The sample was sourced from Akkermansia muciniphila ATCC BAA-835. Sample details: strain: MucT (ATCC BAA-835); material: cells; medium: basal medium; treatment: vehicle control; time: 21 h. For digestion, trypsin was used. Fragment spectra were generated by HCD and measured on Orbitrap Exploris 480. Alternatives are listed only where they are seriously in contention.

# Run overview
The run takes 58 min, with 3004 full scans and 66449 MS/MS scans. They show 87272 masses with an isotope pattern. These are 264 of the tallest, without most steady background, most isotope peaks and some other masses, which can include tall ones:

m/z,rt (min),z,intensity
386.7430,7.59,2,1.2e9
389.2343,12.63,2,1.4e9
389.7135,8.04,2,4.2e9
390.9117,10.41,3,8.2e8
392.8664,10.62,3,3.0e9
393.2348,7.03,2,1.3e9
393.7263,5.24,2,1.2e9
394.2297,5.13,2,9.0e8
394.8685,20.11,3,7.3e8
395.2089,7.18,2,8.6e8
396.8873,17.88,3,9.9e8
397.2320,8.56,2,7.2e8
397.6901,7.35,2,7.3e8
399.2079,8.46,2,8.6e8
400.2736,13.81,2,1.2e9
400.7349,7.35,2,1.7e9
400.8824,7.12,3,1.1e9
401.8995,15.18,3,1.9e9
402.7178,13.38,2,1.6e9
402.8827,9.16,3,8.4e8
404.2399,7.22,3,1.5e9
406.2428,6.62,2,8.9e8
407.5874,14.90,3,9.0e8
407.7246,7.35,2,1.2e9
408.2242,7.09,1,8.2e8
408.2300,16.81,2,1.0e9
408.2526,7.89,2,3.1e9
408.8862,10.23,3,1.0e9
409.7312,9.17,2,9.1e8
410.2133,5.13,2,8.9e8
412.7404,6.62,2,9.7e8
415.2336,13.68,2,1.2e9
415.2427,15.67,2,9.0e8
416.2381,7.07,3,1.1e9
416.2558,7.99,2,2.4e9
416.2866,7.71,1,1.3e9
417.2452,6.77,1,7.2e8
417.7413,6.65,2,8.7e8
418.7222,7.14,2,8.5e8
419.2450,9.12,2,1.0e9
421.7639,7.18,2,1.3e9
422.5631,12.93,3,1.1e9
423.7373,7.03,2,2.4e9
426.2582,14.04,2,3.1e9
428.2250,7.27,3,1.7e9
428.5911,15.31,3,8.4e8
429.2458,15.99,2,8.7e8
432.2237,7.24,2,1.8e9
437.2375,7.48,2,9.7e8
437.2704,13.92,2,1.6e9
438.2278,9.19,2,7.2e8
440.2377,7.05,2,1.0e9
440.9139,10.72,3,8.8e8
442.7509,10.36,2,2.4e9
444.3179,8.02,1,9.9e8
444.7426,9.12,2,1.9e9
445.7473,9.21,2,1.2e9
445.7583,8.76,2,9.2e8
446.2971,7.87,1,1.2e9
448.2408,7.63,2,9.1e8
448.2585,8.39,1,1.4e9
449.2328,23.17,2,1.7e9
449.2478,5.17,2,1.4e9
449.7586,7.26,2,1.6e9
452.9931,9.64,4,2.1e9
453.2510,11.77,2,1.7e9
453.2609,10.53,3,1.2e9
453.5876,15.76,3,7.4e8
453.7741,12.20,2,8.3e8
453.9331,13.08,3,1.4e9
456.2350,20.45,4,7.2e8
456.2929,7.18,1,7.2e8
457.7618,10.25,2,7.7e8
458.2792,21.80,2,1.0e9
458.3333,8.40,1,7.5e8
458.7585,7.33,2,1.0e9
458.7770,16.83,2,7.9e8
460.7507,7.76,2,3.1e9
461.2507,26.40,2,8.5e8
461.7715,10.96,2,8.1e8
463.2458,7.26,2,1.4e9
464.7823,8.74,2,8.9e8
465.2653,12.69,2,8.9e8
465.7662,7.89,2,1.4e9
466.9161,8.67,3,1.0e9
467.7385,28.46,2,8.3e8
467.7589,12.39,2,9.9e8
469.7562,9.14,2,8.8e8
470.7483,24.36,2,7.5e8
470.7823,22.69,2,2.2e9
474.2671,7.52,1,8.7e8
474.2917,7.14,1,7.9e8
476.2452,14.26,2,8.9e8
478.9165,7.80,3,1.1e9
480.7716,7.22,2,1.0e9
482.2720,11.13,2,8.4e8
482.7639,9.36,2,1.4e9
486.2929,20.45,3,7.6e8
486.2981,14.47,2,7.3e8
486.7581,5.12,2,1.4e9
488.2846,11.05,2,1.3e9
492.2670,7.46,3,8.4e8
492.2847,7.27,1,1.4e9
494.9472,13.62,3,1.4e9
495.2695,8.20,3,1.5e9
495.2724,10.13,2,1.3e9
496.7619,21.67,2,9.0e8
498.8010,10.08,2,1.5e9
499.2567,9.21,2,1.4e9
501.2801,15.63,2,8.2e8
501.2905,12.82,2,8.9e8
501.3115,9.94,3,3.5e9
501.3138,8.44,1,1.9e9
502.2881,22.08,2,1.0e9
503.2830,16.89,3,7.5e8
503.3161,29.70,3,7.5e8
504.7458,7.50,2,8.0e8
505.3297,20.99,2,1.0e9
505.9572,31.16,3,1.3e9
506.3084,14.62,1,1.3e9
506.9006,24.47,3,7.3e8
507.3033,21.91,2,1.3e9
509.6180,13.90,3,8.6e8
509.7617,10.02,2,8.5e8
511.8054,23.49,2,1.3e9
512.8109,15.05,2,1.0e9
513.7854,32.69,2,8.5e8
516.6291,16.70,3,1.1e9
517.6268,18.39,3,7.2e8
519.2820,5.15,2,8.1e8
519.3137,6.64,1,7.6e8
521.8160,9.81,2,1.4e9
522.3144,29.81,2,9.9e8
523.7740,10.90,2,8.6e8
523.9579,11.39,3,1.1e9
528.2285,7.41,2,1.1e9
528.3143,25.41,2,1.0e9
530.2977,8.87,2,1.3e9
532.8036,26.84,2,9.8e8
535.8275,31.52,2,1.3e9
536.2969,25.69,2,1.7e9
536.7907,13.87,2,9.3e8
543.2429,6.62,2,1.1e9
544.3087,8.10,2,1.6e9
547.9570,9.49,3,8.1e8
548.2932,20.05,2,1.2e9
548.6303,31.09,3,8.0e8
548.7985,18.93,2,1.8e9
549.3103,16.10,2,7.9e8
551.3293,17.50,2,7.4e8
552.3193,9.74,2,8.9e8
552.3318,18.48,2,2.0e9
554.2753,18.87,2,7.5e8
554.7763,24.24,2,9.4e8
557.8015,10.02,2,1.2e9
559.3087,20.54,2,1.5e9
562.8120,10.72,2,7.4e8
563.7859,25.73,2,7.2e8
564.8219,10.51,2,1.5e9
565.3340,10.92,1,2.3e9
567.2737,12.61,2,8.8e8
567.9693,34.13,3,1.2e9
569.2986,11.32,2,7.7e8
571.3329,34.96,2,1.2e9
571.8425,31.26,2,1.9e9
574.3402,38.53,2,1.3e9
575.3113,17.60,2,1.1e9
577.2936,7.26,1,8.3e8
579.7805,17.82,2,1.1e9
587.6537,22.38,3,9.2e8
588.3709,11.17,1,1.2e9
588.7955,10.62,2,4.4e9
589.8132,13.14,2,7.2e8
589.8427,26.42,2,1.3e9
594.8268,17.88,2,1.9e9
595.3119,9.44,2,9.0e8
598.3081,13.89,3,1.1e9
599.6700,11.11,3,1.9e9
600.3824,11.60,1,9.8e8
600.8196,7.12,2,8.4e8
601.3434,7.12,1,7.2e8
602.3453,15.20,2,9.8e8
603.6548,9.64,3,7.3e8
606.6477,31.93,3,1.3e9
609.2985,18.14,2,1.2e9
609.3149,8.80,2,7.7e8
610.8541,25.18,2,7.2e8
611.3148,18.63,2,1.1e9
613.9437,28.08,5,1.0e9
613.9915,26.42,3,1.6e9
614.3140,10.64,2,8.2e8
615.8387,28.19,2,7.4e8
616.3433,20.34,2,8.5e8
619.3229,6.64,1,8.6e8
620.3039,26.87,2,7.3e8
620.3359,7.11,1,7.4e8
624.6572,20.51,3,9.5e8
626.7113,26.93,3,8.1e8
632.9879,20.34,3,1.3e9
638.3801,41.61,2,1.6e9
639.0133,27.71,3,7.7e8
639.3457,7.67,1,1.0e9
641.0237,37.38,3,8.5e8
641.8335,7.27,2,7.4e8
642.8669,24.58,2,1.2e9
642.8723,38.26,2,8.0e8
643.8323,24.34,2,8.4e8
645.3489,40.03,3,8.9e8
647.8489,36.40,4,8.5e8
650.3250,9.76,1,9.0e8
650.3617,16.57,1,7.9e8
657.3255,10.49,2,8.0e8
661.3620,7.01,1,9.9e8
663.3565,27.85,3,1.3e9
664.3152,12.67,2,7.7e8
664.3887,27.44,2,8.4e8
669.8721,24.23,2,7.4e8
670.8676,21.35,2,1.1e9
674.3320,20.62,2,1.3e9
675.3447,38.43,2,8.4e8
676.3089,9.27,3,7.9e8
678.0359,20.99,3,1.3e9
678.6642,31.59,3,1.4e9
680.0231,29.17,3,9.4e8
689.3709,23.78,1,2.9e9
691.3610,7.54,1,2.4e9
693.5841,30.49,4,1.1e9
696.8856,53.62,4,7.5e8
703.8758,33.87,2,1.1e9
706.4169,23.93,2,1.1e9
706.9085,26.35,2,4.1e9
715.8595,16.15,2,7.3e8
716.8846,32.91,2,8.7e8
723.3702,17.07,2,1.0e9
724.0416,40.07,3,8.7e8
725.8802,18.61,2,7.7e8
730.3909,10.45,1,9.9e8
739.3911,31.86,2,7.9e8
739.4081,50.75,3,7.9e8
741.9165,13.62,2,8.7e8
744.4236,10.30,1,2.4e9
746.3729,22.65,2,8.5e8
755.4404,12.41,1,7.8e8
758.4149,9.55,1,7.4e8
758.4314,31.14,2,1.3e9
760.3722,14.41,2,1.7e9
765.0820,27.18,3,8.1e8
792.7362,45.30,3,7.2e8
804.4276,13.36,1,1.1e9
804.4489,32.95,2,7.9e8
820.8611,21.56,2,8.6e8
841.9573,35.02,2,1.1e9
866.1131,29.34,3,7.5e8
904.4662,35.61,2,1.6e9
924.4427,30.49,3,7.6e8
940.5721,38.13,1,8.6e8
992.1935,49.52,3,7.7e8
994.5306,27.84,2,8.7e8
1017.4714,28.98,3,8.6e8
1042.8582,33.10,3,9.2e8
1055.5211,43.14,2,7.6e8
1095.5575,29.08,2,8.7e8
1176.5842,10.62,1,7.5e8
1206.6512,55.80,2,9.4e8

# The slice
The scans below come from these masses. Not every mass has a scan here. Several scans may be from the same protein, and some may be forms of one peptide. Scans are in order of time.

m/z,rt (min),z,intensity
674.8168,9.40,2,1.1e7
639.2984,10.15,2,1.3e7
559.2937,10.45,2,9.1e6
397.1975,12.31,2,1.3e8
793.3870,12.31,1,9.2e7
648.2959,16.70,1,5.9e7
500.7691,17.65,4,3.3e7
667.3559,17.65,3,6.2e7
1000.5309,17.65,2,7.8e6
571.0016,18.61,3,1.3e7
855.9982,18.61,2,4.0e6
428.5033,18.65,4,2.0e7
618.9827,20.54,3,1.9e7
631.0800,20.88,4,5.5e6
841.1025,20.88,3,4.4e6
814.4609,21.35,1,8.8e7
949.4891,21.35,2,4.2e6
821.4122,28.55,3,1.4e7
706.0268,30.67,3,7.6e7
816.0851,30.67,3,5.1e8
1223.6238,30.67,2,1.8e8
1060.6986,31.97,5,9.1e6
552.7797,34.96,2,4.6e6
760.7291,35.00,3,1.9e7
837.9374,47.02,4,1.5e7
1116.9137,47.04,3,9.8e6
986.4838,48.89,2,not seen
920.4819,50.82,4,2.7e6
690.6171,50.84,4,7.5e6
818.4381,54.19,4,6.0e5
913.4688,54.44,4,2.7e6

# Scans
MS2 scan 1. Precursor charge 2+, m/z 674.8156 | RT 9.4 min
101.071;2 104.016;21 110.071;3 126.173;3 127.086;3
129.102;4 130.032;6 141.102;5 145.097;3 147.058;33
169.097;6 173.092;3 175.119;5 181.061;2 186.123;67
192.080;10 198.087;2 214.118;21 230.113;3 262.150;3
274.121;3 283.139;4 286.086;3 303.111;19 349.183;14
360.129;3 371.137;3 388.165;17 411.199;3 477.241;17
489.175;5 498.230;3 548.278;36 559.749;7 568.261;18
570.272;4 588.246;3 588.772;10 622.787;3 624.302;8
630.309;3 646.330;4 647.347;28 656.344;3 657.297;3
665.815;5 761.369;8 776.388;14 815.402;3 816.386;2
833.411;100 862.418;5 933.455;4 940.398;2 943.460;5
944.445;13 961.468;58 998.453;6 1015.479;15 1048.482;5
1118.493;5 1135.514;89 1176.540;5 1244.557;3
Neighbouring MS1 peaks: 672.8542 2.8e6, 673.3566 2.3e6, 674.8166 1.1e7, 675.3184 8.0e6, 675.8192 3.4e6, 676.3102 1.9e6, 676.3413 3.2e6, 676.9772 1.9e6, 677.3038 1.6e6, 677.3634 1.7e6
Best match: NVC[Propionamide]QGEVAQSSR
Confidence: 90%
Source protein: Polyprenyl synthetase (Amuc_1597, B2ULN0)
Assigned peaks: y8 = 833.411 | y10 = 1135.514 | a2 = 186.123 | y9 = 961.468 | y5 = 548.278 | y6 = 647.347 | b2 = 214.118 | int C[Propionamide]Q = 303.111 | y10 2+ = 568.261 | b3 = 388.165 | y4 = 477.241 | y7 = 776.388 | y3 = 349.183 | y9-NH3 = 944.445 | y10-NH3 2+ = 559.749 | y1 = 175.119 | int C[Propionamide]QGE = 489.175 | y9-H2O = 943.460 | y10-NH3 = 1118.493 | parent-H2O 2+ = 665.815 | y2 = 262.150 | y8-H2O = 815.402 | b3-NH3 = 371.137 | int VC[Propionamide] = 274.121 | y8-NH3 = 816.386 | imm. Q = 101.071

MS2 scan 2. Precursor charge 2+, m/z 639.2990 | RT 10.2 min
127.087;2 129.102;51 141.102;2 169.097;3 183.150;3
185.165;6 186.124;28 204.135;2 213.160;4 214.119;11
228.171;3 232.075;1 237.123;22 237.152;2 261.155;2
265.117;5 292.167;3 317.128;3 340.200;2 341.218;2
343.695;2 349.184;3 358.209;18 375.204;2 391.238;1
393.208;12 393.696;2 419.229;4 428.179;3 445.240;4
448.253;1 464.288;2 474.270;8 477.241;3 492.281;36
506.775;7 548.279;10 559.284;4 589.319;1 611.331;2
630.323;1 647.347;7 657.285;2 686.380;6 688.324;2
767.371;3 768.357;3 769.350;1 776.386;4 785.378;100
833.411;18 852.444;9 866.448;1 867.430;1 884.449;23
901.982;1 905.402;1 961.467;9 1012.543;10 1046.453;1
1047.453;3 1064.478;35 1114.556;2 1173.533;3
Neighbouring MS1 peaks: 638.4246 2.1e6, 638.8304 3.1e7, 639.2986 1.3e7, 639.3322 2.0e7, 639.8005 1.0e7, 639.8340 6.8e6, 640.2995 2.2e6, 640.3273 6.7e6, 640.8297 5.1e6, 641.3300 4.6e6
Relative to scan 1, this peptide measures about 71.03 Da lighter. Shared peaks include that scan's b2, y3, y4, y5, y6, y7, y8 and y9. Shifted by that mass: scan 1's b3 to 317.128, y10 to 1064.478.
Best match: NVCQGEVAQSSR
Confidence: 99%
Source protein: Polyprenyl synthetase (Amuc_1597, B2ULN0)
Assigned peaks: y10 = 1064.478 | a2 = 186.124 | y8 = 833.411 | b2 = 214.119 | y5 = 548.279 | y9 = 961.467 | y6 = 647.347 | y7 = 776.386 | y4 = 477.241 | y3 = 349.184 | y10-NH3 = 1047.453 | b3 = 317.128 | y6-NH3 = 630.323
Likely co-fragmented peptide: TYKVPENSPGGK (2+), giving y2 = 204.135 | y3 = 261.155 | b2 = 265.117 | y4 = 358.209 | y5 = 445.240 | b4 = 492.281 | y6 = 559.284 | y7 = 688.324 | y8 = 785.378 | y9 = 884.449 | y10 = 1012.543

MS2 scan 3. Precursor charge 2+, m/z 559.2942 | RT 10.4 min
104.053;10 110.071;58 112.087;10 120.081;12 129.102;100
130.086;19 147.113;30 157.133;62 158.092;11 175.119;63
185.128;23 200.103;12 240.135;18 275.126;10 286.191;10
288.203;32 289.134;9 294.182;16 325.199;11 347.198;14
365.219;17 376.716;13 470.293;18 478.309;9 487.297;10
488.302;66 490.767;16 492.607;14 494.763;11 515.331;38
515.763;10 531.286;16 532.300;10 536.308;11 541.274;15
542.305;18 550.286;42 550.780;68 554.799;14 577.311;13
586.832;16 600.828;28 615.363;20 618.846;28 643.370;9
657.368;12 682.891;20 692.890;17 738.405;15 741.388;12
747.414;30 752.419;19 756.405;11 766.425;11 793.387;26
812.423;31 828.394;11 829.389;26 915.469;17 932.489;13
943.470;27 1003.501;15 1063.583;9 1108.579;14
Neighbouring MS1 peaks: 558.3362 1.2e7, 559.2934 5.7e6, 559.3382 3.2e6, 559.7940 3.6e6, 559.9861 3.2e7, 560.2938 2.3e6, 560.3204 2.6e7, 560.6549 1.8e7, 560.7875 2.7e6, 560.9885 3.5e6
Best match: PARSESLAMR
Confidence: 99%
Source protein: Small ribosomal subunit protein uS7 (rpsG, B2UMU3)
Assigned peaks: parent-NH3 2+ = 550.780 | y1 = 175.119 | parent-H2O 2+ = 550.286 | b8 = 812.423 | b9 = 943.470 | y7 = 793.387 | a9 = 915.469 | b5 = 541.274 | y9-NH3 = 1003.501 | y5 = 577.311 | b7 = 741.388 | y1-NH3 = 158.092 | b3 = 325.199 | imm. M = 104.053 | imm. R-NH3 = 112.087 | y2-NH3 = 289.134

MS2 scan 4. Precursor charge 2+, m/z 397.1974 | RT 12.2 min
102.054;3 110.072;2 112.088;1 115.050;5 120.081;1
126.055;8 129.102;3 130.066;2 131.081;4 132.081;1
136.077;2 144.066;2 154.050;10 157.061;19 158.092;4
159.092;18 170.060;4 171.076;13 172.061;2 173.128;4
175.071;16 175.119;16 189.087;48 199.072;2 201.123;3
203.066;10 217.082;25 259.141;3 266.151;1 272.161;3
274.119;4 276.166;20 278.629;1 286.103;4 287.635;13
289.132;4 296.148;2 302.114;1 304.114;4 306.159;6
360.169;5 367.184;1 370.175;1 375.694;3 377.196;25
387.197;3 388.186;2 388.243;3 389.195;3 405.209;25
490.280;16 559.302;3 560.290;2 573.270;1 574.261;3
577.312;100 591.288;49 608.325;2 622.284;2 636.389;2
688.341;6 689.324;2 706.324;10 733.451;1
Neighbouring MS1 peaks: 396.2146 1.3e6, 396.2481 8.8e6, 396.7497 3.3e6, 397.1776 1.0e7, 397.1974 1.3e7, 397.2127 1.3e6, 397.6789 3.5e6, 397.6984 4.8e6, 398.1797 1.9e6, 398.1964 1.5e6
Relative to scan 3, the neutral mass is about 324.19 Da lighter. The peaks in common include that scan's y1 and y5. Moved by the same mass: that scan's b5 to 217.082 (b2 here).
Best match: SESLAMR
Confidence: 90%
Source protein: Small ribosomal subunit protein uS7 (rpsG, B2UMU3)
Assigned peaks: y5 = 577.312 | a2 = 189.087 | b2 = 217.082 | y3 = 377.196 | y4 = 490.280 | y1 = 175.119 | y6-H2O = 688.341 | y2 = 306.159 | y3-NH3 = 360.169 | int SL-CO = 173.128 | b3-H2O = 286.103 | y2-NH3 = 289.132 | b3 = 304.114 | y1-NH3 = 158.092 | int SLA = 272.161 | y5-H2O = 559.302 | imm. E = 102.054 | int SL = 201.123 | y5-NH3 = 560.290 | b2-H2O = 199.072 | y6-NH3 = 689.324 | imm. R-NH3 = 112.088

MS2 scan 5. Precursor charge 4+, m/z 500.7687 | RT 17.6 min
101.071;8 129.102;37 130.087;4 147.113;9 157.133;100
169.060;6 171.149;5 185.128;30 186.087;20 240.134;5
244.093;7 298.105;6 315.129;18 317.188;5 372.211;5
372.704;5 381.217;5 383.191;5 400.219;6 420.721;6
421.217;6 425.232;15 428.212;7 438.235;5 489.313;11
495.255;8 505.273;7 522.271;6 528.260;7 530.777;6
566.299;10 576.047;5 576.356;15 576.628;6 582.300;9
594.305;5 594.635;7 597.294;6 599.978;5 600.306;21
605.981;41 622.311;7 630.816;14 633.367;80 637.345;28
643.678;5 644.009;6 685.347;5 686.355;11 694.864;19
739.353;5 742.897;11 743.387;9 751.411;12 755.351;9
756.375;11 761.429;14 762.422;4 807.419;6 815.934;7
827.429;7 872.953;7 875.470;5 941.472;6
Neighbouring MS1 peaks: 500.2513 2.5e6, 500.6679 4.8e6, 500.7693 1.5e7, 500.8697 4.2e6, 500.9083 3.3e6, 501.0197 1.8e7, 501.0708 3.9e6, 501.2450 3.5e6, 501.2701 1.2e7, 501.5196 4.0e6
Best match: ALANEIKEAANNQGSSVRK
Confidence: 99%
Source protein: Small ribosomal subunit protein uS7 (rpsG, B2UMU3)
Assigned peaks: a2 = 157.133 | y6 = 633.367 | y17 3+ = 605.981 | y1-H2O = 129.102 | b2 = 185.128 | int AN = 186.087 | y13 2+ = 694.864 | int ANE = 315.129 | y5 = 576.356 | y7 = 761.429 | y12 2+ = 630.816 | y14 2+ = 751.411 | b15 2+ = 756.375 | y14-NH3 2+ = 742.897 | y13-NH3 2+ = 686.355 | y4 = 489.313 | y11 2+ = 566.299 | y1 = 147.113 | y16 3+ = 582.300 | imm. Q = 101.071 | y9 2+ = 495.255 | int LANE = 428.212 | y12-NH3 2+ = 622.311 | y15 2+ = 815.934 | int NE = 244.093 | y16 2+ = 872.953 | y10 2+ = 530.777 | y10-NH3 2+ = 522.271 | y18 3+ 13C = 644.009 | y15-NH3 2+ = 807.419 | int KEAA = 400.219 | y8 = 875.470 | y6 2+ = 317.188 | y7 2+ = 381.217 | y8 2+ = 438.235 | y7-NH3 2+ = 372.704 | y7-H2O 2+ = 372.211 | y18 3+ = 643.678 | y1-NH3 = 130.087

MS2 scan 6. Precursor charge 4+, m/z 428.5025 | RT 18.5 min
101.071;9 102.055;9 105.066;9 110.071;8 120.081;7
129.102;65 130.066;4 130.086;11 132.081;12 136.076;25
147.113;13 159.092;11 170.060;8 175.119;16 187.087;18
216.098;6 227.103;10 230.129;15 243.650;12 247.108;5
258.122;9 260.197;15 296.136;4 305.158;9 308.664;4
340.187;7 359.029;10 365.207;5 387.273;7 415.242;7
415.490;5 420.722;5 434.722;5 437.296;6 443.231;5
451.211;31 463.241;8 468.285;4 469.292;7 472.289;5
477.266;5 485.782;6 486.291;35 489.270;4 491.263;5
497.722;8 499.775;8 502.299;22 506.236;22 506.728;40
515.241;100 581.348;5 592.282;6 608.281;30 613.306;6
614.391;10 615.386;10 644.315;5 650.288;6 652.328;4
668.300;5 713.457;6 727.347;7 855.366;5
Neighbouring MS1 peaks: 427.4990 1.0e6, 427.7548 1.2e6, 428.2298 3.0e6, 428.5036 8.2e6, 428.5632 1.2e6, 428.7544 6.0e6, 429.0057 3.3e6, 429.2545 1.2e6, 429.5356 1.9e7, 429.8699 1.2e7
Best match: SQKHYLQLVKPELK
Confidence: 99%
Source protein: Polyprenyl synthetase (Amuc_1597, B2ULN0)
Assigned peaks: y1-H2O = 129.102 | y4 = 486.291 | imm. Y = 136.076 | y2 = 260.197 | y1 = 147.113 | y4 2+ = 243.650 | y1-NH3 = 130.086 | y5 = 614.391 | imm. E = 102.055 | imm. Q = 101.071 | b8 2+ = 499.775 | imm. H = 110.071 | b4-H2O = 463.241 | y8-NH3 2+ = 469.292 | int PEL = 340.187 | b2 = 216.098 | y6 = 713.457 | b5 = 644.315 | b7 2+ = 443.231 | b7-NH3 2+ = 434.722 | b8-NH3 2+ = 491.263 | y4-H2O = 468.285
Likely co-fragmented peptide: AGHTEATIDLVR (3+), giving y1 = 175.119 | y3 = 387.273 | y4 = 502.299 | y5 = 615.386 | b7 = 668.300

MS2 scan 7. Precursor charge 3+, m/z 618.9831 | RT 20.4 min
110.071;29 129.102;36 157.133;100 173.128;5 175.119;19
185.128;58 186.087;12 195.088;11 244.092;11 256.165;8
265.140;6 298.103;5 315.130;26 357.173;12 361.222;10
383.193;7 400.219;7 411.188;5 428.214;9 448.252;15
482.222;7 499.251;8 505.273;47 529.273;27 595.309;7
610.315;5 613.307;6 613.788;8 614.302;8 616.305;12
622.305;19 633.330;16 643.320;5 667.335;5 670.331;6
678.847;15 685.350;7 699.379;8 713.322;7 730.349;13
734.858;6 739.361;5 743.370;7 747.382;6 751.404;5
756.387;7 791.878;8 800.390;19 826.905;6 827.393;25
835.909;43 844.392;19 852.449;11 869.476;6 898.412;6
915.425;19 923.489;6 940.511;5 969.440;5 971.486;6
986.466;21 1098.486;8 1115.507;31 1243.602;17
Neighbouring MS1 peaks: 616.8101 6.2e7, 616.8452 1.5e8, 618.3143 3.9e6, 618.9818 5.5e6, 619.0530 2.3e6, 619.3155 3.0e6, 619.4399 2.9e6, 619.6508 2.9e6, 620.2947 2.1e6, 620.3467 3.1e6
Against scan 5, this peptide measures about 145.12 Da lighter. The peaks in common include scan 5's b2. Shifted by that mass, divided by the ion's charge: that scan's y8 to 730.349 (y7 here), y13 2+ to 622.305 (y12 2+ here), y14 2+ to 678.847 (y13 2+ here), y15 2+ to 743.370 (y14 2+ here), y16 2+ to 800.390 (y15 2+ here).
Best match: ALANEIKEAANN[Ammonia-loss]QGSSVR
Confidence: 65%
Other candidates: ALANEIKEAAN[Ammonia-loss]NQGSSVR (5%); anything else (30%)
Source protein: Small ribosomal subunit protein uS7 (rpsG, B2UMU3), if the peptide is right
Assigned peaks (best match): a2 = 157.133 | b2 = 185.128 | y5 = 505.273 | y16 2+ = 835.909 | y11 = 1115.507 | int ANE = 315.130 | y16-NH3 2+ = 827.393 | y10 = 986.466 | y8 = 844.392 | y15 2+ = 800.390 | y12 2+ = 622.305 | y1 = 175.119 | y9 = 915.425 | y12 = 1243.602 | y6 = 633.330 | y13 2+ = 678.847 | y4 = 448.252 | y7 = 730.349 | int AN = 186.087 | y6-NH3 = 616.305 | b8-NH3 = 852.449 | int NE = 244.092 | y3 = 361.222 | int LANE = 428.214 | y15-NH3 2+ = 791.878 | y11-NH3 = 1098.486 | y12-NH3 2+ = 613.788 | b3 = 256.165 | b5 = 499.251 | y14 2+ = 743.370 | int KEAA = 400.219 | b6-NH3 = 595.309 | b5-NH3 = 482.222 | y7-NH3 = 713.322 | b9-NH3 = 923.489 | y16-H2O 2+ = 826.905 | parent-NH3 3+ = 613.307 | y13-NH3 2+ = 670.331 | y14-NH3 2+ = 734.858 | b8 = 869.476 | b9 = 940.511 | y10-NH3 = 969.440

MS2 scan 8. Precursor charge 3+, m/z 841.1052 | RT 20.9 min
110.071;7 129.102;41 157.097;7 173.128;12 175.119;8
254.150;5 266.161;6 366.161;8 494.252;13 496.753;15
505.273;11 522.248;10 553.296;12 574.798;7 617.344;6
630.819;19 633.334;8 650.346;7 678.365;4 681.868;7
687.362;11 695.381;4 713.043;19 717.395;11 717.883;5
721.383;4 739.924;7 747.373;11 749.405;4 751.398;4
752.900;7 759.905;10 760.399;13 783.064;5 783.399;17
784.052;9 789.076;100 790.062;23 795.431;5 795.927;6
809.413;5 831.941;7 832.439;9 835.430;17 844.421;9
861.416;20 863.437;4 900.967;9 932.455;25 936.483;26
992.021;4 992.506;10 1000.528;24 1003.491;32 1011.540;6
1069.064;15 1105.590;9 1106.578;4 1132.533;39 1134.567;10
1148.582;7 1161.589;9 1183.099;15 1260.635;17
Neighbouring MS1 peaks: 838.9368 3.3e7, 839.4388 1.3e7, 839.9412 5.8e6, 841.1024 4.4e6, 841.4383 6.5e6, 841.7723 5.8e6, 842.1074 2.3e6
Best match: GVPMHKALANEIKEAANNQGSSVR
Confidence: 99%
Source protein: Small ribosomal subunit protein uS7 (rpsG, B2UMU3)
Assigned peaks: y22 3+ = 789.076 | a2 = 129.102 | y11 = 1132.533 | y10 = 1003.491 | y18 2+ = 936.483 | y9 = 932.455 | y19 2+ = 1000.528 | y8 = 861.416 | y12 2+ = 630.819 | y12 = 1260.635 | parent-NH3 3+ = 835.430 | y22 2+ = 1183.099 | y20 2+ = 1069.064 | a5 = 494.252 | y5 = 505.273 | y13 2+ = 687.362 | y7 = 747.373 | y21 2+ = 1134.567 | b5 = 522.248 | b14 2+ = 759.905 | y17 2+ = 900.967 | y16 2+ = 844.421 | y1 = 175.119 | int PMH = 366.161 | y6 = 633.334 | b11 2+ = 574.798 | imm. H = 110.071 | b2 = 157.097 | b11 = 1148.582 | b6 = 650.346 | b15 2+ 13C = 795.927 | int HK = 266.161 | b15 2+ = 795.431 | b3 = 254.150 | y19-NH3 2+ = 992.021 | b13 2+ = 695.381 | b7 = 721.383 | y13-H2O 2+ = 678.365 | b14-NH3 2+ = 751.398

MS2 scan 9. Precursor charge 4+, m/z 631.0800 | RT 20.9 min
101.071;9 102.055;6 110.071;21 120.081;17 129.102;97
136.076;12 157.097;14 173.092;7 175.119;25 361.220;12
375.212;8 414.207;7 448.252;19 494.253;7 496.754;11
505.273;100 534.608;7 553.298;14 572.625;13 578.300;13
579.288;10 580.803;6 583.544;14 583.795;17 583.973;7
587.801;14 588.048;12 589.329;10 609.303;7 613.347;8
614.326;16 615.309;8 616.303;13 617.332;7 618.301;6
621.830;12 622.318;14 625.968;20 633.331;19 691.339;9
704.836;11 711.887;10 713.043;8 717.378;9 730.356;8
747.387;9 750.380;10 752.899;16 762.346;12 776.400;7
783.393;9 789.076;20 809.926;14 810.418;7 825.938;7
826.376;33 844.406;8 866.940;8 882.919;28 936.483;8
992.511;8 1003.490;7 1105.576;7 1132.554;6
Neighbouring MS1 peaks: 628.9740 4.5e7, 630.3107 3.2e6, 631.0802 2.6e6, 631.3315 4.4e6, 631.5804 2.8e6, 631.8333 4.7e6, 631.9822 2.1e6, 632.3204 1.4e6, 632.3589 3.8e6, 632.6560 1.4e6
Same neutral mass as scan 8, at another charge and at about the same time. Shared peaks include scan 8's b2, y1, y5, y6, y10, y18 2+ and y22 3+.
Best match: GVPMHKALANEIKEAANNQGSSVR
Confidence: 99%
Source protein: Small ribosomal subunit protein uS7 (rpsG, B2UMU3)
Assigned peaks: y5 = 505.273 | a2 = 129.102 | y1 = 175.119 | imm. H = 110.071 | y22 3+ = 789.076 | y4 = 448.252 | y6 = 633.331 | b2 = 157.097 | y6-NH3 = 616.303 | y3 = 361.220 | imm. Q = 101.071 | y20 3+ = 713.043 | y7-NH3 = 730.356 | y18 2+ = 936.483 | y10 = 1003.490 | int PMHK = 494.253 | imm. E = 102.055

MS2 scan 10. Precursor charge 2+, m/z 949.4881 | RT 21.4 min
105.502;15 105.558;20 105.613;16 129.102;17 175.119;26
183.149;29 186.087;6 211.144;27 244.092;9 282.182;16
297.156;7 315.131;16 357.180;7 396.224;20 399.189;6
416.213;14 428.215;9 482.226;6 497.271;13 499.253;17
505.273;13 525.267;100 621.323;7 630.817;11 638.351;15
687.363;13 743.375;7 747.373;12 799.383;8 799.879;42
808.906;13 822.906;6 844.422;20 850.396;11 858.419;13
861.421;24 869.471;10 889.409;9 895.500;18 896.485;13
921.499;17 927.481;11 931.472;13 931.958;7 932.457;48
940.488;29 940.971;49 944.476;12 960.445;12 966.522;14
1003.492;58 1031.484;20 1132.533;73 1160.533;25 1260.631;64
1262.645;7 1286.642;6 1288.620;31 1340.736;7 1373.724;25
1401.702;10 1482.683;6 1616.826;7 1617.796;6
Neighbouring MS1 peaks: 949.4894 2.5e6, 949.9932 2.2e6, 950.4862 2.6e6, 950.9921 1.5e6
Relative to scan 9, the neutral mass is about 623.33 Da lighter. The peaks in common include that scan's y1, y5 and y10.
Best match: [Delta:H(2)C(2)]-ALANEIKEAANNQGSSVR
Confidence: 85%
Other candidates: anything else (15%)
Source protein: Small ribosomal subunit protein uS7 (rpsG, B2UMU3)
Assigned peaks: b5 = 525.267 | y11 = 1132.533 | y12 = 1260.631 | y10 = 1003.492 | parent-NH3 2+ = 940.971 | y9 = 932.457 | parent-H2O 2+ = 940.488 | a2 = 183.149 | b2 = 211.144 | y1 = 175.119 | y13 = 1373.724 | y8 = 861.421 | b4 = 396.224 | y16 2+ = 844.422 | b8 = 895.500 | b3 = 282.182 | int ANE = 315.131 | b6 = 638.351 | b9 = 966.522 | y15 2+ = 808.906 | y13 2+ = 687.363 | y5 = 505.273 | a5 = 497.271 | y7 = 747.373 | y12 2+ = 630.817 | int NE = 244.092 | int LANE = 428.215 | b6-NH3 = 621.323 | y14-NH3 2+ = 743.375 | int AN = 186.087

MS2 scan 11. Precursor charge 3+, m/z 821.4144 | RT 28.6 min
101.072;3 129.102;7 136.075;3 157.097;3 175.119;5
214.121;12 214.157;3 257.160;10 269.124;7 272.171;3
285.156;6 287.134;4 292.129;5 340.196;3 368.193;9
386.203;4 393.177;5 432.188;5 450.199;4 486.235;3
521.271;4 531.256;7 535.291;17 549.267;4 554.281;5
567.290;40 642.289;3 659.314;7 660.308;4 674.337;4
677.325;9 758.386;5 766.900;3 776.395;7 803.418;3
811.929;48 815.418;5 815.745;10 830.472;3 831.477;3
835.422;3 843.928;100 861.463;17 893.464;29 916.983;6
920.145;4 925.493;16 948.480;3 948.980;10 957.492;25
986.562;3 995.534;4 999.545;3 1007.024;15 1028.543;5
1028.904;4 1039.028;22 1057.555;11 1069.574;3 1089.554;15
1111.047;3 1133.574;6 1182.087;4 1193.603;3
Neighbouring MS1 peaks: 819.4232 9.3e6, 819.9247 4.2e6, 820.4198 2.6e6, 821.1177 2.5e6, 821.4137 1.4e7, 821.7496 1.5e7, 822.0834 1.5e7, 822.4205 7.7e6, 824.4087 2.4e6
Best match: VGGATYQVPLEVDPARSESLAM[Oxidation]R
Confidence: 99%
Source protein: Small ribosomal subunit protein uS7 (rpsG, B2UMU3)
Assigned peaks: y15 2+ = 843.928 | y15-CH4SO 2+ = 811.929 | y10 2+ = 567.290 | y16 2+ = 893.464 | y17 2+ = 957.492 | y18 2+ = 1039.028 | y10-CH4SO 2+ = 535.291 | y16-CH4SO 2+ = 861.463 | y17-CH4SO 2+ = 925.493 | y18-CH4SO 2+ = 1007.024 | y19 2+ = 1089.554 | b3 = 214.121 | y19-CH4SO 2+ = 1057.555 | y17-NH3 2+ = 948.980 | a4 = 257.160 | parent-NH3 3+ = 815.745 | b5-H2O = 368.193 | b7 = 677.325 | b6-H2O = 531.256 | b8 = 776.395 | b7-H2O = 659.314 | a2 = 129.102 | y10 = 1133.574 | b4 = 285.156 | int TYQ = 393.177 | b8-H2O = 758.386 | parent-H2O 3+ = 815.418 | int PLEVD = 554.281 | int YQ = 292.129 | y1 = 175.119 | int GGAT = 287.134 | a6 = 521.271 | b6 = 549.267 | y22 2+ = 1182.087 | b5 = 386.203 | y12 2+ = 674.337 | y10-CH4SO = 1069.574 | y15-NH3 2+ = 835.422 | imm. Y = 136.075 | b2 = 157.097 | imm. Q = 101.072 | y17-H2O 2+ = 948.480

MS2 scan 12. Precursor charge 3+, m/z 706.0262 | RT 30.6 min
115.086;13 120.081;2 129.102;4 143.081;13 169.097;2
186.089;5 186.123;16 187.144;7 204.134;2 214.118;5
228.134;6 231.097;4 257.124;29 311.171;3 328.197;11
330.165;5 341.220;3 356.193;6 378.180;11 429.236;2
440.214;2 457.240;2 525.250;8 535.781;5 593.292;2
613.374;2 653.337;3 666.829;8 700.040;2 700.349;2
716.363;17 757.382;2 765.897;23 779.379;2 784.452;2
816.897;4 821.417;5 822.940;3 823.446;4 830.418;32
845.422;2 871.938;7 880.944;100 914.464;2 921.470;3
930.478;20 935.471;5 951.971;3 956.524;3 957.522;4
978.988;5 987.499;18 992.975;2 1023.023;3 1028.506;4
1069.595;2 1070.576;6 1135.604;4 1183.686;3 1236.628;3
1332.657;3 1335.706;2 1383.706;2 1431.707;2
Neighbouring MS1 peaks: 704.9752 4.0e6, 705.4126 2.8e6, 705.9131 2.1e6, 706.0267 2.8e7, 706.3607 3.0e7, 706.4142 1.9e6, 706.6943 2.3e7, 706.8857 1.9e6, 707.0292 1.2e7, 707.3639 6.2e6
Best match: AAAAQQQAQLEAM[Oxidation]QGTAKAGR
Confidence: 30%
Other candidates: anything else (70%)
Source protein: Uncharacterized protein (CXU09_11685, A0AAP8NJ43), if the peptide is right
Assigned peaks: y19 2+ = 987.499 | a3 = 186.123 | a2 = 115.086 | b2 = 143.081 | y19-NH3 2+ = 978.988 | y9 = 935.471 | b3 = 214.118 | y18 2+ = 951.971 | y20 2+ = 1023.023 | parent-NH3 3+ = 700.349

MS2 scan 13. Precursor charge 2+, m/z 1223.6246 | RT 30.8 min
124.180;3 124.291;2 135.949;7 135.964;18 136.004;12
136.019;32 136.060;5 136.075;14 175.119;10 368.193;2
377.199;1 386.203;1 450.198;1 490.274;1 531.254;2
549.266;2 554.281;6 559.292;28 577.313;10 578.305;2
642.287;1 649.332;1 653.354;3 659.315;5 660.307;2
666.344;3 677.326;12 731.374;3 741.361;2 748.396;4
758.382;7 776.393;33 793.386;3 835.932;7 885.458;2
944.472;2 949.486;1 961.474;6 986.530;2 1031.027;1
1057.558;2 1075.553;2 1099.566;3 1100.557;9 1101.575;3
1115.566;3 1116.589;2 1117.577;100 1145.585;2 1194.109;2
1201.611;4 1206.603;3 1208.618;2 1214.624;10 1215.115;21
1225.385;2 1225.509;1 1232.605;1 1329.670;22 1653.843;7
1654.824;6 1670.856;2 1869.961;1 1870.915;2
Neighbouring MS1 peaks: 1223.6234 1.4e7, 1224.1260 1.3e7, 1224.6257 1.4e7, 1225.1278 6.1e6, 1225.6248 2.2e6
Compared with scan 11, the neutral mass is about 15.99 Da lighter. The peaks in common include scan 11's b5, b6, b7, b8 and y1. Shifted by that mass, divided by the ion's charge: scan 11's y10 to 1117.577, y12 2+ to 666.344, y15 2+ to 835.932, y16 2+ to 885.458, y18 2+ to 1031.027.
Best match: VGGATYQVPLEVDPARSESLAMR
Confidence: 99%
Source protein: Small ribosomal subunit protein uS7 (rpsG, B2UMU3)
Assigned peaks: y10 = 1117.577 | b8 = 776.393 | y5-H2O = 559.292 | b13 = 1329.670 | parent-NH3 2+ = 1215.115 | imm. Y = 136.075 | b7 = 677.326 | b12 = 1214.624 | y1 = 175.119 | y5 = 577.313 | y10-NH3 = 1100.557 | b8-H2O = 758.382 | b16 = 1653.843 | y15 2+ = 835.932 | int PLEVD = 554.281 | b7-H2O = 659.315 | a8 = 748.396 | b11 = 1115.566 | y10-H2O = 1099.566 | y7 = 793.386 | y12 2+ = 666.344 | y16 2+ = 885.458 | b6-H2O = 531.254 | b7-NH3 = 660.307 | y15 = 1670.856 | y21 2+ = 1145.585 | b6 = 549.266 | b10 = 986.530 | b5-H2O = 368.193 | y4 = 490.274 | y8 = 949.486 | y11 = 1232.605 | y18 2+ = 1031.027 | a7 = 649.332 | b5 = 386.203 | y3 = 377.199

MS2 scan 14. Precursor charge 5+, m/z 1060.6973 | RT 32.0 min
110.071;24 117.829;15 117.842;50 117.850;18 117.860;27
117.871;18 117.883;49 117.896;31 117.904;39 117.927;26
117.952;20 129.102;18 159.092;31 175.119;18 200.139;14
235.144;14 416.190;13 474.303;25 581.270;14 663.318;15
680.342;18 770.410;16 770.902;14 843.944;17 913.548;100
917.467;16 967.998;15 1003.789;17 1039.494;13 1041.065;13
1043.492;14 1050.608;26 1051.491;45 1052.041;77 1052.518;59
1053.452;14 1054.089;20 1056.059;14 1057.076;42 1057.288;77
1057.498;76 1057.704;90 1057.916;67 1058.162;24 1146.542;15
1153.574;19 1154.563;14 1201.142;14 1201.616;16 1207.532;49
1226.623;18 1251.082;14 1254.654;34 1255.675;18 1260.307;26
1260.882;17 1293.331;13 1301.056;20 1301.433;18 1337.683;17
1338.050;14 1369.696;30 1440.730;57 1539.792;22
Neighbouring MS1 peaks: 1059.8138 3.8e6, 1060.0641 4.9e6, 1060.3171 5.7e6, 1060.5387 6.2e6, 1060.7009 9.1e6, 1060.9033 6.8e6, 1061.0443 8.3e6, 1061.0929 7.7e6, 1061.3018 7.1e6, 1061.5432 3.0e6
Best match: unidentified
A peptide near this m/z would explain some peaks: ANTFFVADTCHPQTISVIR (2+), giving y1 = 175.119 | y4 = 474.303 | b5 = 581.270 | b6 = 680.342 | y8 = 913.548 | y9 = 1050.608 | y11 = 1254.654 | y12 = 1369.696 | y13 = 1440.730 | y14 = 1539.792

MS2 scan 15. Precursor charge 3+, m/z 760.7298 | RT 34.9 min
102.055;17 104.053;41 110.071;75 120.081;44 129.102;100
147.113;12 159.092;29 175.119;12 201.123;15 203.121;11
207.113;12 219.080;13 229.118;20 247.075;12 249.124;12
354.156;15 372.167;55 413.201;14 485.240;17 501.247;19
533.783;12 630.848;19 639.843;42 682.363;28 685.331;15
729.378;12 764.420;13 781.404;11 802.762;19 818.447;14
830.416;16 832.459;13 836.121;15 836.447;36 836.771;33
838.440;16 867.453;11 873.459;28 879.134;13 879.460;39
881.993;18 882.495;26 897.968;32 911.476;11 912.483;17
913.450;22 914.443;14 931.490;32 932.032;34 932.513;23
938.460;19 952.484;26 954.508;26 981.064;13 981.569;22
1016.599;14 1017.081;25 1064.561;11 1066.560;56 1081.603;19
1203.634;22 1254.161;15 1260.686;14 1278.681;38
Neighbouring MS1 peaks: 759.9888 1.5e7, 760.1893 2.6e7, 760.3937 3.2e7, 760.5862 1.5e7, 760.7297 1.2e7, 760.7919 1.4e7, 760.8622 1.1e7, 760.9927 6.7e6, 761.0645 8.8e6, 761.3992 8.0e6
Best match: not identified

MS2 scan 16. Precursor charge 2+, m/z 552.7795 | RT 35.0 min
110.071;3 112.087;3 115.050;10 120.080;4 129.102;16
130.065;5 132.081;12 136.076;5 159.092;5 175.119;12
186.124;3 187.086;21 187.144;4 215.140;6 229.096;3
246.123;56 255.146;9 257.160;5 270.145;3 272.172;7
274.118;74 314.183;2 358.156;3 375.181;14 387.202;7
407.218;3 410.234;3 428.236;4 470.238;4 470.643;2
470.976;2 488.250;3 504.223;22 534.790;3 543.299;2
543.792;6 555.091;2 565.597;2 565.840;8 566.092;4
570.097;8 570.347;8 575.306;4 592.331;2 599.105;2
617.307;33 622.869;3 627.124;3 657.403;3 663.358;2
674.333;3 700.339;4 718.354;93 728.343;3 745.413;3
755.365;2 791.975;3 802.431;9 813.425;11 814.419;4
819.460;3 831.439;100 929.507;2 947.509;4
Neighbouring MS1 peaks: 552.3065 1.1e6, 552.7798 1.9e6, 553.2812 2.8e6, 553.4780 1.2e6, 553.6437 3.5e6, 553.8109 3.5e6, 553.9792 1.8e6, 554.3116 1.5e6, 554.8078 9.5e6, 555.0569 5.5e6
Best match: SWLTLECPR
Confidence: 99%
Source protein: Adenosylcobinamide kinase (CXT95_03420, A0AAX0WLC5)
Assigned peaks: y7 = 831.439 | y6 = 718.354 | b2 = 274.118 | a2 = 246.123 | y5 = 617.307 | y4 = 504.223 | y3 = 375.181 | y1 = 175.119 | y7-H2O = 813.425 | y2-NH3 = 255.146 | y2 = 272.172 | b3 = 387.202 | int LT = 215.140 | imm. W = 159.092 | y6-H2O = 700.339 | b4-H2O = 470.238 | y7-NH3 = 814.419 | int LT-CO = 187.144 | y7-H2O 2+ = 407.218 | y3-NH3 = 358.156 | b4 = 488.250 | imm. R-NH3 = 112.087

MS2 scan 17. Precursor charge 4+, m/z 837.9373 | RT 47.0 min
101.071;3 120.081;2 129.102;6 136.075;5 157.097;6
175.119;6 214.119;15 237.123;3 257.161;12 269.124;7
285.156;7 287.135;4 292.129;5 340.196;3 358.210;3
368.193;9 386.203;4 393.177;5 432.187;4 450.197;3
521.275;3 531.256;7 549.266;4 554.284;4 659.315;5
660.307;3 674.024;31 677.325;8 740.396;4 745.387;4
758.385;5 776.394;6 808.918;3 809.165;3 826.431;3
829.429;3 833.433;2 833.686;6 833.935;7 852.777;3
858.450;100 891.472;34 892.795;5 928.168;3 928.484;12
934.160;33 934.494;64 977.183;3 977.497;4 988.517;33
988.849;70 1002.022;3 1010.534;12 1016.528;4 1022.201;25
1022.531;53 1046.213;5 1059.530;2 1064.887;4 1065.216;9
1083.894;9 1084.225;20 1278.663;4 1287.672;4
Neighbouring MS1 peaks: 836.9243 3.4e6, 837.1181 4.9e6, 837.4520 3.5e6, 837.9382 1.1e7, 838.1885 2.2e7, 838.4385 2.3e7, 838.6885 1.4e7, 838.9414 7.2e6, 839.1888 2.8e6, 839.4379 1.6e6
Against scan 13, this peptide measures about 902.49 Da heavier. The peaks in common include that scan's b5, b6, b7, b8 and y1.
Best match: VGGATYQVPLEVDPARSESLAMRWIVNYAR
Confidence: 90%
Source protein: Small ribosomal subunit protein uS7 (rpsG, B2UMU3)
Assigned peaks: y22 3+ = 858.450 | y25 3+ 13C = 988.849 | y24 3+ 13C = 934.494 | y26 3+ 13C = 1022.531 | y23 3+ = 891.472 | y24 3+ = 934.160 | y25 3+ = 988.517 | y17 3+ = 674.024 | y26 3+ = 1022.201 | y29 3+ 13C = 1084.225 | b3 = 214.119 | y17 2+ = 1010.534 | a4 = 257.161 | b5-H2O = 368.193 | y28 3+ 13C = 1065.216 | y29 3+ = 1083.894 | b7 = 677.325 | b4 = 285.156 | b6-H2O = 531.256 | parent-NH3 4+ 13C = 833.935 | parent-NH3 4+ = 833.686 | y1 = 175.119 | b8 = 776.394 | a2 = 129.102 | b2 = 157.097 | int YQ = 292.129 | int TYQ = 393.177 | b7-H2O = 659.315 | imm. Y = 136.075 | b8-H2O = 758.385 | b5 = 386.203 | int GGAT = 287.135 | int PLEVD = 554.284 | b6 = 549.266 | y22-NH3 2+ = 1278.663 | y19 3+ = 745.387 | y12 2+ = 740.396 | y28 3+ = 1064.887 | y17-NH3 2+ = 1002.022 | a6 = 521.275 | b7-NH3 = 660.307 | imm. Q = 101.071 | a5 = 358.210 | y18-NH3 2+ = 1059.530 | parent-H2O 4+ = 833.433

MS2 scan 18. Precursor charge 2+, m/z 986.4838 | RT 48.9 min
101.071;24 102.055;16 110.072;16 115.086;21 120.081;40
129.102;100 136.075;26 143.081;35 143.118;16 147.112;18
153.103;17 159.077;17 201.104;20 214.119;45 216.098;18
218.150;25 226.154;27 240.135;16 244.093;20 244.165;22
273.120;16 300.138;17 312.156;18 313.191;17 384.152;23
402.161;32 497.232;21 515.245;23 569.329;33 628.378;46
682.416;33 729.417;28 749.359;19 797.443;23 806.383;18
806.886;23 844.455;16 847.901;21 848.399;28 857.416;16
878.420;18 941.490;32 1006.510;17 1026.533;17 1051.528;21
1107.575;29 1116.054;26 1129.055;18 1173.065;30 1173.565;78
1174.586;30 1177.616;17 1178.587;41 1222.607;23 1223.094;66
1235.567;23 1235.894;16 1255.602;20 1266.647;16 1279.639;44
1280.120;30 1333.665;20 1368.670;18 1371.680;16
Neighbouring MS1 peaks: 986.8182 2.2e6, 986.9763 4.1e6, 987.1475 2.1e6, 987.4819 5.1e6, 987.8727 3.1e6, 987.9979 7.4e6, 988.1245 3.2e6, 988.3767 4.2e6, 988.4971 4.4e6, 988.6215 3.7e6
Best match: no confident match
A peptide near this m/z would explain some peaks: TGGGELVDELESRGYEFLKETETAEKA (3+), giving b2 = 159.077 | b3 = 216.098 | y2 = 218.150 | b4 = 273.120 | b5 = 402.161 | b6 = 515.245 | y9 = 1006.510

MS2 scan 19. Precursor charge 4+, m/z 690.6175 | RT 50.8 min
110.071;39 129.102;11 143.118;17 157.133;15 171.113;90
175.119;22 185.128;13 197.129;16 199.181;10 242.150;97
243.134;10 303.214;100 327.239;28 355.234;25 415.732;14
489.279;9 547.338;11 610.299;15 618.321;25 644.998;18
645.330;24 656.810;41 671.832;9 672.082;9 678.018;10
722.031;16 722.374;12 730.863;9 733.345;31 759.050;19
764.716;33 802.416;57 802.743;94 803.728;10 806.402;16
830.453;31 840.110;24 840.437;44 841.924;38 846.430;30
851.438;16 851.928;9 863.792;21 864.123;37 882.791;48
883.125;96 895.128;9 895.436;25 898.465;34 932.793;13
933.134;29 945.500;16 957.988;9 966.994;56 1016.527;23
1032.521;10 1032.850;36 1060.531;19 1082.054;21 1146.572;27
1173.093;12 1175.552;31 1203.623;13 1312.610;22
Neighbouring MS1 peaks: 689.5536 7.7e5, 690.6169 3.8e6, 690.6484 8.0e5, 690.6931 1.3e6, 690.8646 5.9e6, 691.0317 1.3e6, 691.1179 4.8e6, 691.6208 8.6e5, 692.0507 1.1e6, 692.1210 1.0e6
Best match: LGALLEMVHLASLVHDDVIDEADKR
Confidence: 99%
Source protein: Polyprenyl synthetase (Amuc_1597, B2ULN0)
Assigned peaks: y2 = 303.214 | b3 = 242.150 | y24 3+ 13C = 883.125 | y21 3+ 13C = 802.743 | b2 = 171.113 | y21 3+ = 802.416 | y17 2+ = 966.994 | y24 3+ = 882.791 | y22 3+ 13C = 840.437 | y11 2+ = 656.810 | imm. H = 110.071 | y15 2+ = 841.924 | y23 3+ 13C = 864.123 | y16 2+ = 898.465 | y20 3+ = 764.716 | y10 = 1175.552 | y6 = 733.345 | y7 = 846.430 | a4 = 327.239 | y20 2+ = 1146.572 | y5 = 618.321 | b4 = 355.234 | y22 3+ = 840.110 | y17 3+ 13C = 645.330 | y18 2+ = 1016.527 | y1 = 175.119 | y11 = 1312.610 | y19 2+ = 1082.054 | y23 3+ = 863.792 | y9 = 1060.531 | y17 3+ = 644.998 | a2 = 143.118 | y14 2+ = 806.402 | y8 = 945.500 | int AL-CO = 157.133 | int AL = 185.128 | y18 3+ = 678.018 | int LE = 243.134 | y4 = 489.279 | y17-H2O 2+ = 957.988

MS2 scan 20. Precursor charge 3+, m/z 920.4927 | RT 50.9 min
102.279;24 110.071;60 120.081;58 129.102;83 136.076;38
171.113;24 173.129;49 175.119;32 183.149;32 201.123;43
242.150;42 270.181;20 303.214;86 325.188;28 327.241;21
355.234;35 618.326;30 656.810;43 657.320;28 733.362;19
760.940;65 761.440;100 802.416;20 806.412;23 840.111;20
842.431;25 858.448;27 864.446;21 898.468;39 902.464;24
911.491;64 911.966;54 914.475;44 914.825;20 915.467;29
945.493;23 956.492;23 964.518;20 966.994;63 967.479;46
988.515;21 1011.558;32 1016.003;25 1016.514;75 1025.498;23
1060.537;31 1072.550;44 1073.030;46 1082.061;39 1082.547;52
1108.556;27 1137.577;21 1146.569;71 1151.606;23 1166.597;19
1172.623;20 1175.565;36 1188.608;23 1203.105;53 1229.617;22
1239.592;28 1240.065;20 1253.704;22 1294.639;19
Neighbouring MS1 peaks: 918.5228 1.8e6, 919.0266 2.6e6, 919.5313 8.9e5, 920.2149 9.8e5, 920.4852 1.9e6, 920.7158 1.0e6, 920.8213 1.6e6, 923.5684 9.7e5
The same neutral mass as scan 19, at another charge and at about the same time. Shared peaks include scan 19's y11 2+, y14 2+, y16 2+, y17 2+, y18 2+, y19 2+, y20 2+ and y22 3+.
Best match: LGALLEMVHLASLVHDDVIDEADKR
Confidence: 90%
Source protein: Polyprenyl synthetase (Amuc_1597, B2ULN0)
Assigned peaks: y2 = 303.214 | y18 2+ = 1016.514 | y20 2+ = 1146.569 | y17 2+ = 966.994 | imm. H = 110.071 | y21 2+ = 1203.105 | int SL-CO = 173.129 | y19-H2O 2+ = 1073.030 | parent-H2O 3+ = 914.475 | int SL = 201.123 | y11 2+ = 656.810 | b3 = 242.150 | y19 2+ = 1082.061 | y16 2+ = 898.468 | y10 = 1175.565 | b4 = 355.234 | y1 = 175.119 | y9 = 1060.537 | y5 = 618.326 | b2 = 171.113 | y8 = 945.493 | y14 2+ = 806.412 | y20-H2O 2+ = 1137.577 | a4 = 327.241 | b9 = 964.518 | y22 3+ = 840.111 | parent-NH3 3+ = 914.825 | y6 = 733.362

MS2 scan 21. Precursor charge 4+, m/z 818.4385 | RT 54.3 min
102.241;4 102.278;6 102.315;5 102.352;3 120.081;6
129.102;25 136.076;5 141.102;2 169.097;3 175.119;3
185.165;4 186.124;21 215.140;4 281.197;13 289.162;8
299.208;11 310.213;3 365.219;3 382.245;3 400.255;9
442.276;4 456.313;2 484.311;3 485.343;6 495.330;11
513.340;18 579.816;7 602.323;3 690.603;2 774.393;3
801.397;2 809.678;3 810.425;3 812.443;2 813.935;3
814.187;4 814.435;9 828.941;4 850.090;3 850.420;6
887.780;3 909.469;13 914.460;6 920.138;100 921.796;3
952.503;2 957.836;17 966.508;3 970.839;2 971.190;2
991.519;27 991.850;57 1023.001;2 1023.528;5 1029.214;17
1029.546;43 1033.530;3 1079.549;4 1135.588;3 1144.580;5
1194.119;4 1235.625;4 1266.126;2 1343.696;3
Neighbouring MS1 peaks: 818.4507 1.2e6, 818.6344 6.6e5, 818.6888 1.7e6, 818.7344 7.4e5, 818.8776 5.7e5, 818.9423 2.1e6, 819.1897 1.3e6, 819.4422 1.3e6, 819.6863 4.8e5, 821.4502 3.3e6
Best match: GKLTLPIFNLLECGDRNVEATLRDAIENR
Confidence: 90%
Source protein: Polyprenyl synthetase (Amuc_1597, B2ULN0)
Assigned peaks: y24 3+ = 920.138 | y26 3+ 13C = 991.850 | y27 3+ 13C = 1029.546 | y26 3+ = 991.519 | b2 = 186.124 | b5 = 513.340 | y27 3+ = 1029.214 | y25 3+ = 957.836 | b3-H2O = 281.197 | b3 = 299.208 | b5-H2O = 495.330 | b4 = 400.255 | parent-NH3 4+ 13C = 814.435 | y2 = 289.162 | y10 2+ = 579.816 | y22 3+ 13C = 850.420 | imm. F = 120.081 | a5 = 485.343 | y14 2+ = 828.941 | int LT = 215.140 | parent-NH3 4+ = 814.187 | int ATLR = 442.276 | y22 3+ = 850.090 | y1 = 175.119 | parent-H2O 4+ = 813.935 | y5 = 602.323 | b4-H2O = 382.245 | y23 3+ = 887.780 | b2-NH3 = 169.097 | y22-NH3 2+ = 1266.126 | b3-H2O 2+ = 141.102

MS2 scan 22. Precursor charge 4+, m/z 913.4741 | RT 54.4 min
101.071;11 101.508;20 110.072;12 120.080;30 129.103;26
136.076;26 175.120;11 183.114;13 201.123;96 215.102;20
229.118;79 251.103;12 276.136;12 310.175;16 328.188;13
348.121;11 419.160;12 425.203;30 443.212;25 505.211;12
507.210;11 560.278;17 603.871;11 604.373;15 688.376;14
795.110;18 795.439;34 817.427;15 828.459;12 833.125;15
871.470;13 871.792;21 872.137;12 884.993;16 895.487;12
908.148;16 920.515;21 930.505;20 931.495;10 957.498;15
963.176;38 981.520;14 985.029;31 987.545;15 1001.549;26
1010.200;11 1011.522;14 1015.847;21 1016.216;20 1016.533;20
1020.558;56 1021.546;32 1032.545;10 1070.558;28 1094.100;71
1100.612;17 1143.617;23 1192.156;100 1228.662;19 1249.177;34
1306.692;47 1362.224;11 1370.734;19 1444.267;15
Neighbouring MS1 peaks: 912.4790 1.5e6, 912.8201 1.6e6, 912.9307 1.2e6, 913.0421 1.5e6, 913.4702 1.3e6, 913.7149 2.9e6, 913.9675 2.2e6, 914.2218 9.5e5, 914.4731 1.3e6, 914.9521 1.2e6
Best match: EVVDYSAFQDNPVFAEALDKAIQVALEKNEAAR
Confidence: 90%
Source protein: Polyprenyl synthetase (Amuc_1597, B2ULN0)
Assigned peaks: y22 2+ = 1192.156 | a2 = 201.123 | b2 = 229.118 | y20 2+ = 1094.100 | y19 2+ = 1020.558 | y24 2+ = 1306.692 | y26 3+ = 963.176 | y23 2+ = 1249.177 | y22 3+ 13C = 795.439 | y18 2+ = 985.029 | imm. F = 120.080 | b4-H2O = 425.203 | imm. Y = 136.076 | y9 = 1001.549 | b4 = 443.212 | y21 2+ = 1143.617 | y17 2+ = 920.515 | y28 3+ = 1015.847 | y8 = 930.505 | int VD = 215.102 | y11 = 1228.662 | y25 2+ = 1370.734 | y22 3+ = 795.110 | y5 = 560.278 | y10 = 1100.612 | b3-H2O = 310.175 | y16 2+ = 884.993 | y7 = 817.427 | y23 3+ = 833.125 | y26 2+ = 1444.267 | y6 = 688.376 | y24 3+ = 871.470 | b3 = 328.188 | int FQ = 276.136 | y15 2+ = 828.459 | int YS = 251.103 | y25-NH3 2+ = 1362.224 | y1 = 175.120 | imm. Q = 101.071

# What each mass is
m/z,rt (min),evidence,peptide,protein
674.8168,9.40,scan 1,NVC[Propionamide]QGEVAQSSR,Polyprenyl synthetase (B2ULN0)
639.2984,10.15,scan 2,NVCQGEVAQSSR,Polyprenyl synthetase (B2ULN0)
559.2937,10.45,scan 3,PARSESLAMR,rpsG
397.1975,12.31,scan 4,SESLAMR,rpsG
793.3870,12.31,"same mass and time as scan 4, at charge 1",SESLAMR,rpsG
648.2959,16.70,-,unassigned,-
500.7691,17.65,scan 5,ALANEIKEAANNQGSSVRK,rpsG
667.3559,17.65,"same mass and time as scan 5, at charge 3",ALANEIKEAANNQGSSVRK,rpsG
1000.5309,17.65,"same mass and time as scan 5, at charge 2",ALANEIKEAANNQGSSVRK,rpsG
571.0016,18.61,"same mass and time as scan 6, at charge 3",SQKHYLQLVKPELK,Polyprenyl synthetase (B2ULN0)
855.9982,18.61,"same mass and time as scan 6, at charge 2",SQKHYLQLVKPELK,Polyprenyl synthetase (B2ULN0)
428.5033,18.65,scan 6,SQKHYLQLVKPELK,Polyprenyl synthetase (B2ULN0)
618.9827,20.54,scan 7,ALANEIKEAANN[Ammonia-loss]QGSSVR (uncertain),"rpsG, if the peptide is right"
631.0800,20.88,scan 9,GVPMHKALANEIKEAANNQGSSVR,rpsG
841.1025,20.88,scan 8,GVPMHKALANEIKEAANNQGSSVR,rpsG
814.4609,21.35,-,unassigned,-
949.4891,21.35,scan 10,[Delta:H(2)C(2)]-ALANEIKEAANNQGSSVR,rpsG
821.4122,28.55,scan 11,VGGATYQVPLEVDPARSESLAM[Oxidation]R,rpsG
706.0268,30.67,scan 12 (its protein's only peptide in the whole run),AAAAQQQAQLEAM[Oxidation]QGTAKAGR (only a guess),"Uncharacterized protein (A0AAP8NJ43), if the peptide is right (rests on one peptide)"
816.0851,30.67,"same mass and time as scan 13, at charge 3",VGGATYQVPLEVDPARSESLAMR,rpsG
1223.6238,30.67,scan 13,VGGATYQVPLEVDPARSESLAMR,rpsG
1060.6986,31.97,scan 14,unassigned,-
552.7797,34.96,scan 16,SWLTLECPR,Adenosylcobinamide kinase (A0AAX0WLC5)
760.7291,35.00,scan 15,unassigned,-
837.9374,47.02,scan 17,VGGATYQVPLEVDPARSESLAMRWIVNYAR,rpsG
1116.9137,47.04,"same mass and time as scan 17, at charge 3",VGGATYQVPLEVDPARSESLAMRWIVNYAR,rpsG
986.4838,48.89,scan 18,unassigned,-
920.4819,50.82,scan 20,LGALLEMVHLASLVHDDVIDEADKR,Polyprenyl synthetase (B2ULN0)
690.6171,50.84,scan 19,LGALLEMVHLASLVHDDVIDEADKR,Polyprenyl synthetase (B2ULN0)
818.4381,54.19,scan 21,GKLTLPIFNLLECGDRNVEATLRDAIENR,Polyprenyl synthetase (B2ULN0)
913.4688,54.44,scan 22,EVVDYSAFQDNPVFAEALDKAIQVALEKNEAAR,Polyprenyl synthetase (B2ULN0)

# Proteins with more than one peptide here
- Scans 1, 2, 6, 19, 20, 21 and 22: 5 peptides of Polyprenyl synthetase (Amuc_1597, B2ULN0). These scans cover residues 11-24, 78-102, 150-161 and 243-304 of its 336 residues.
- Scans 3, 4, 5, 8, 9, 10, 11, 13 and 17: 7 peptides of Small ribosomal subunit protein uS7 (rpsG, B2UMU3). These scans cover residues 81-110 and 114-138 of its 157 residues. Scan 7 may belong here too.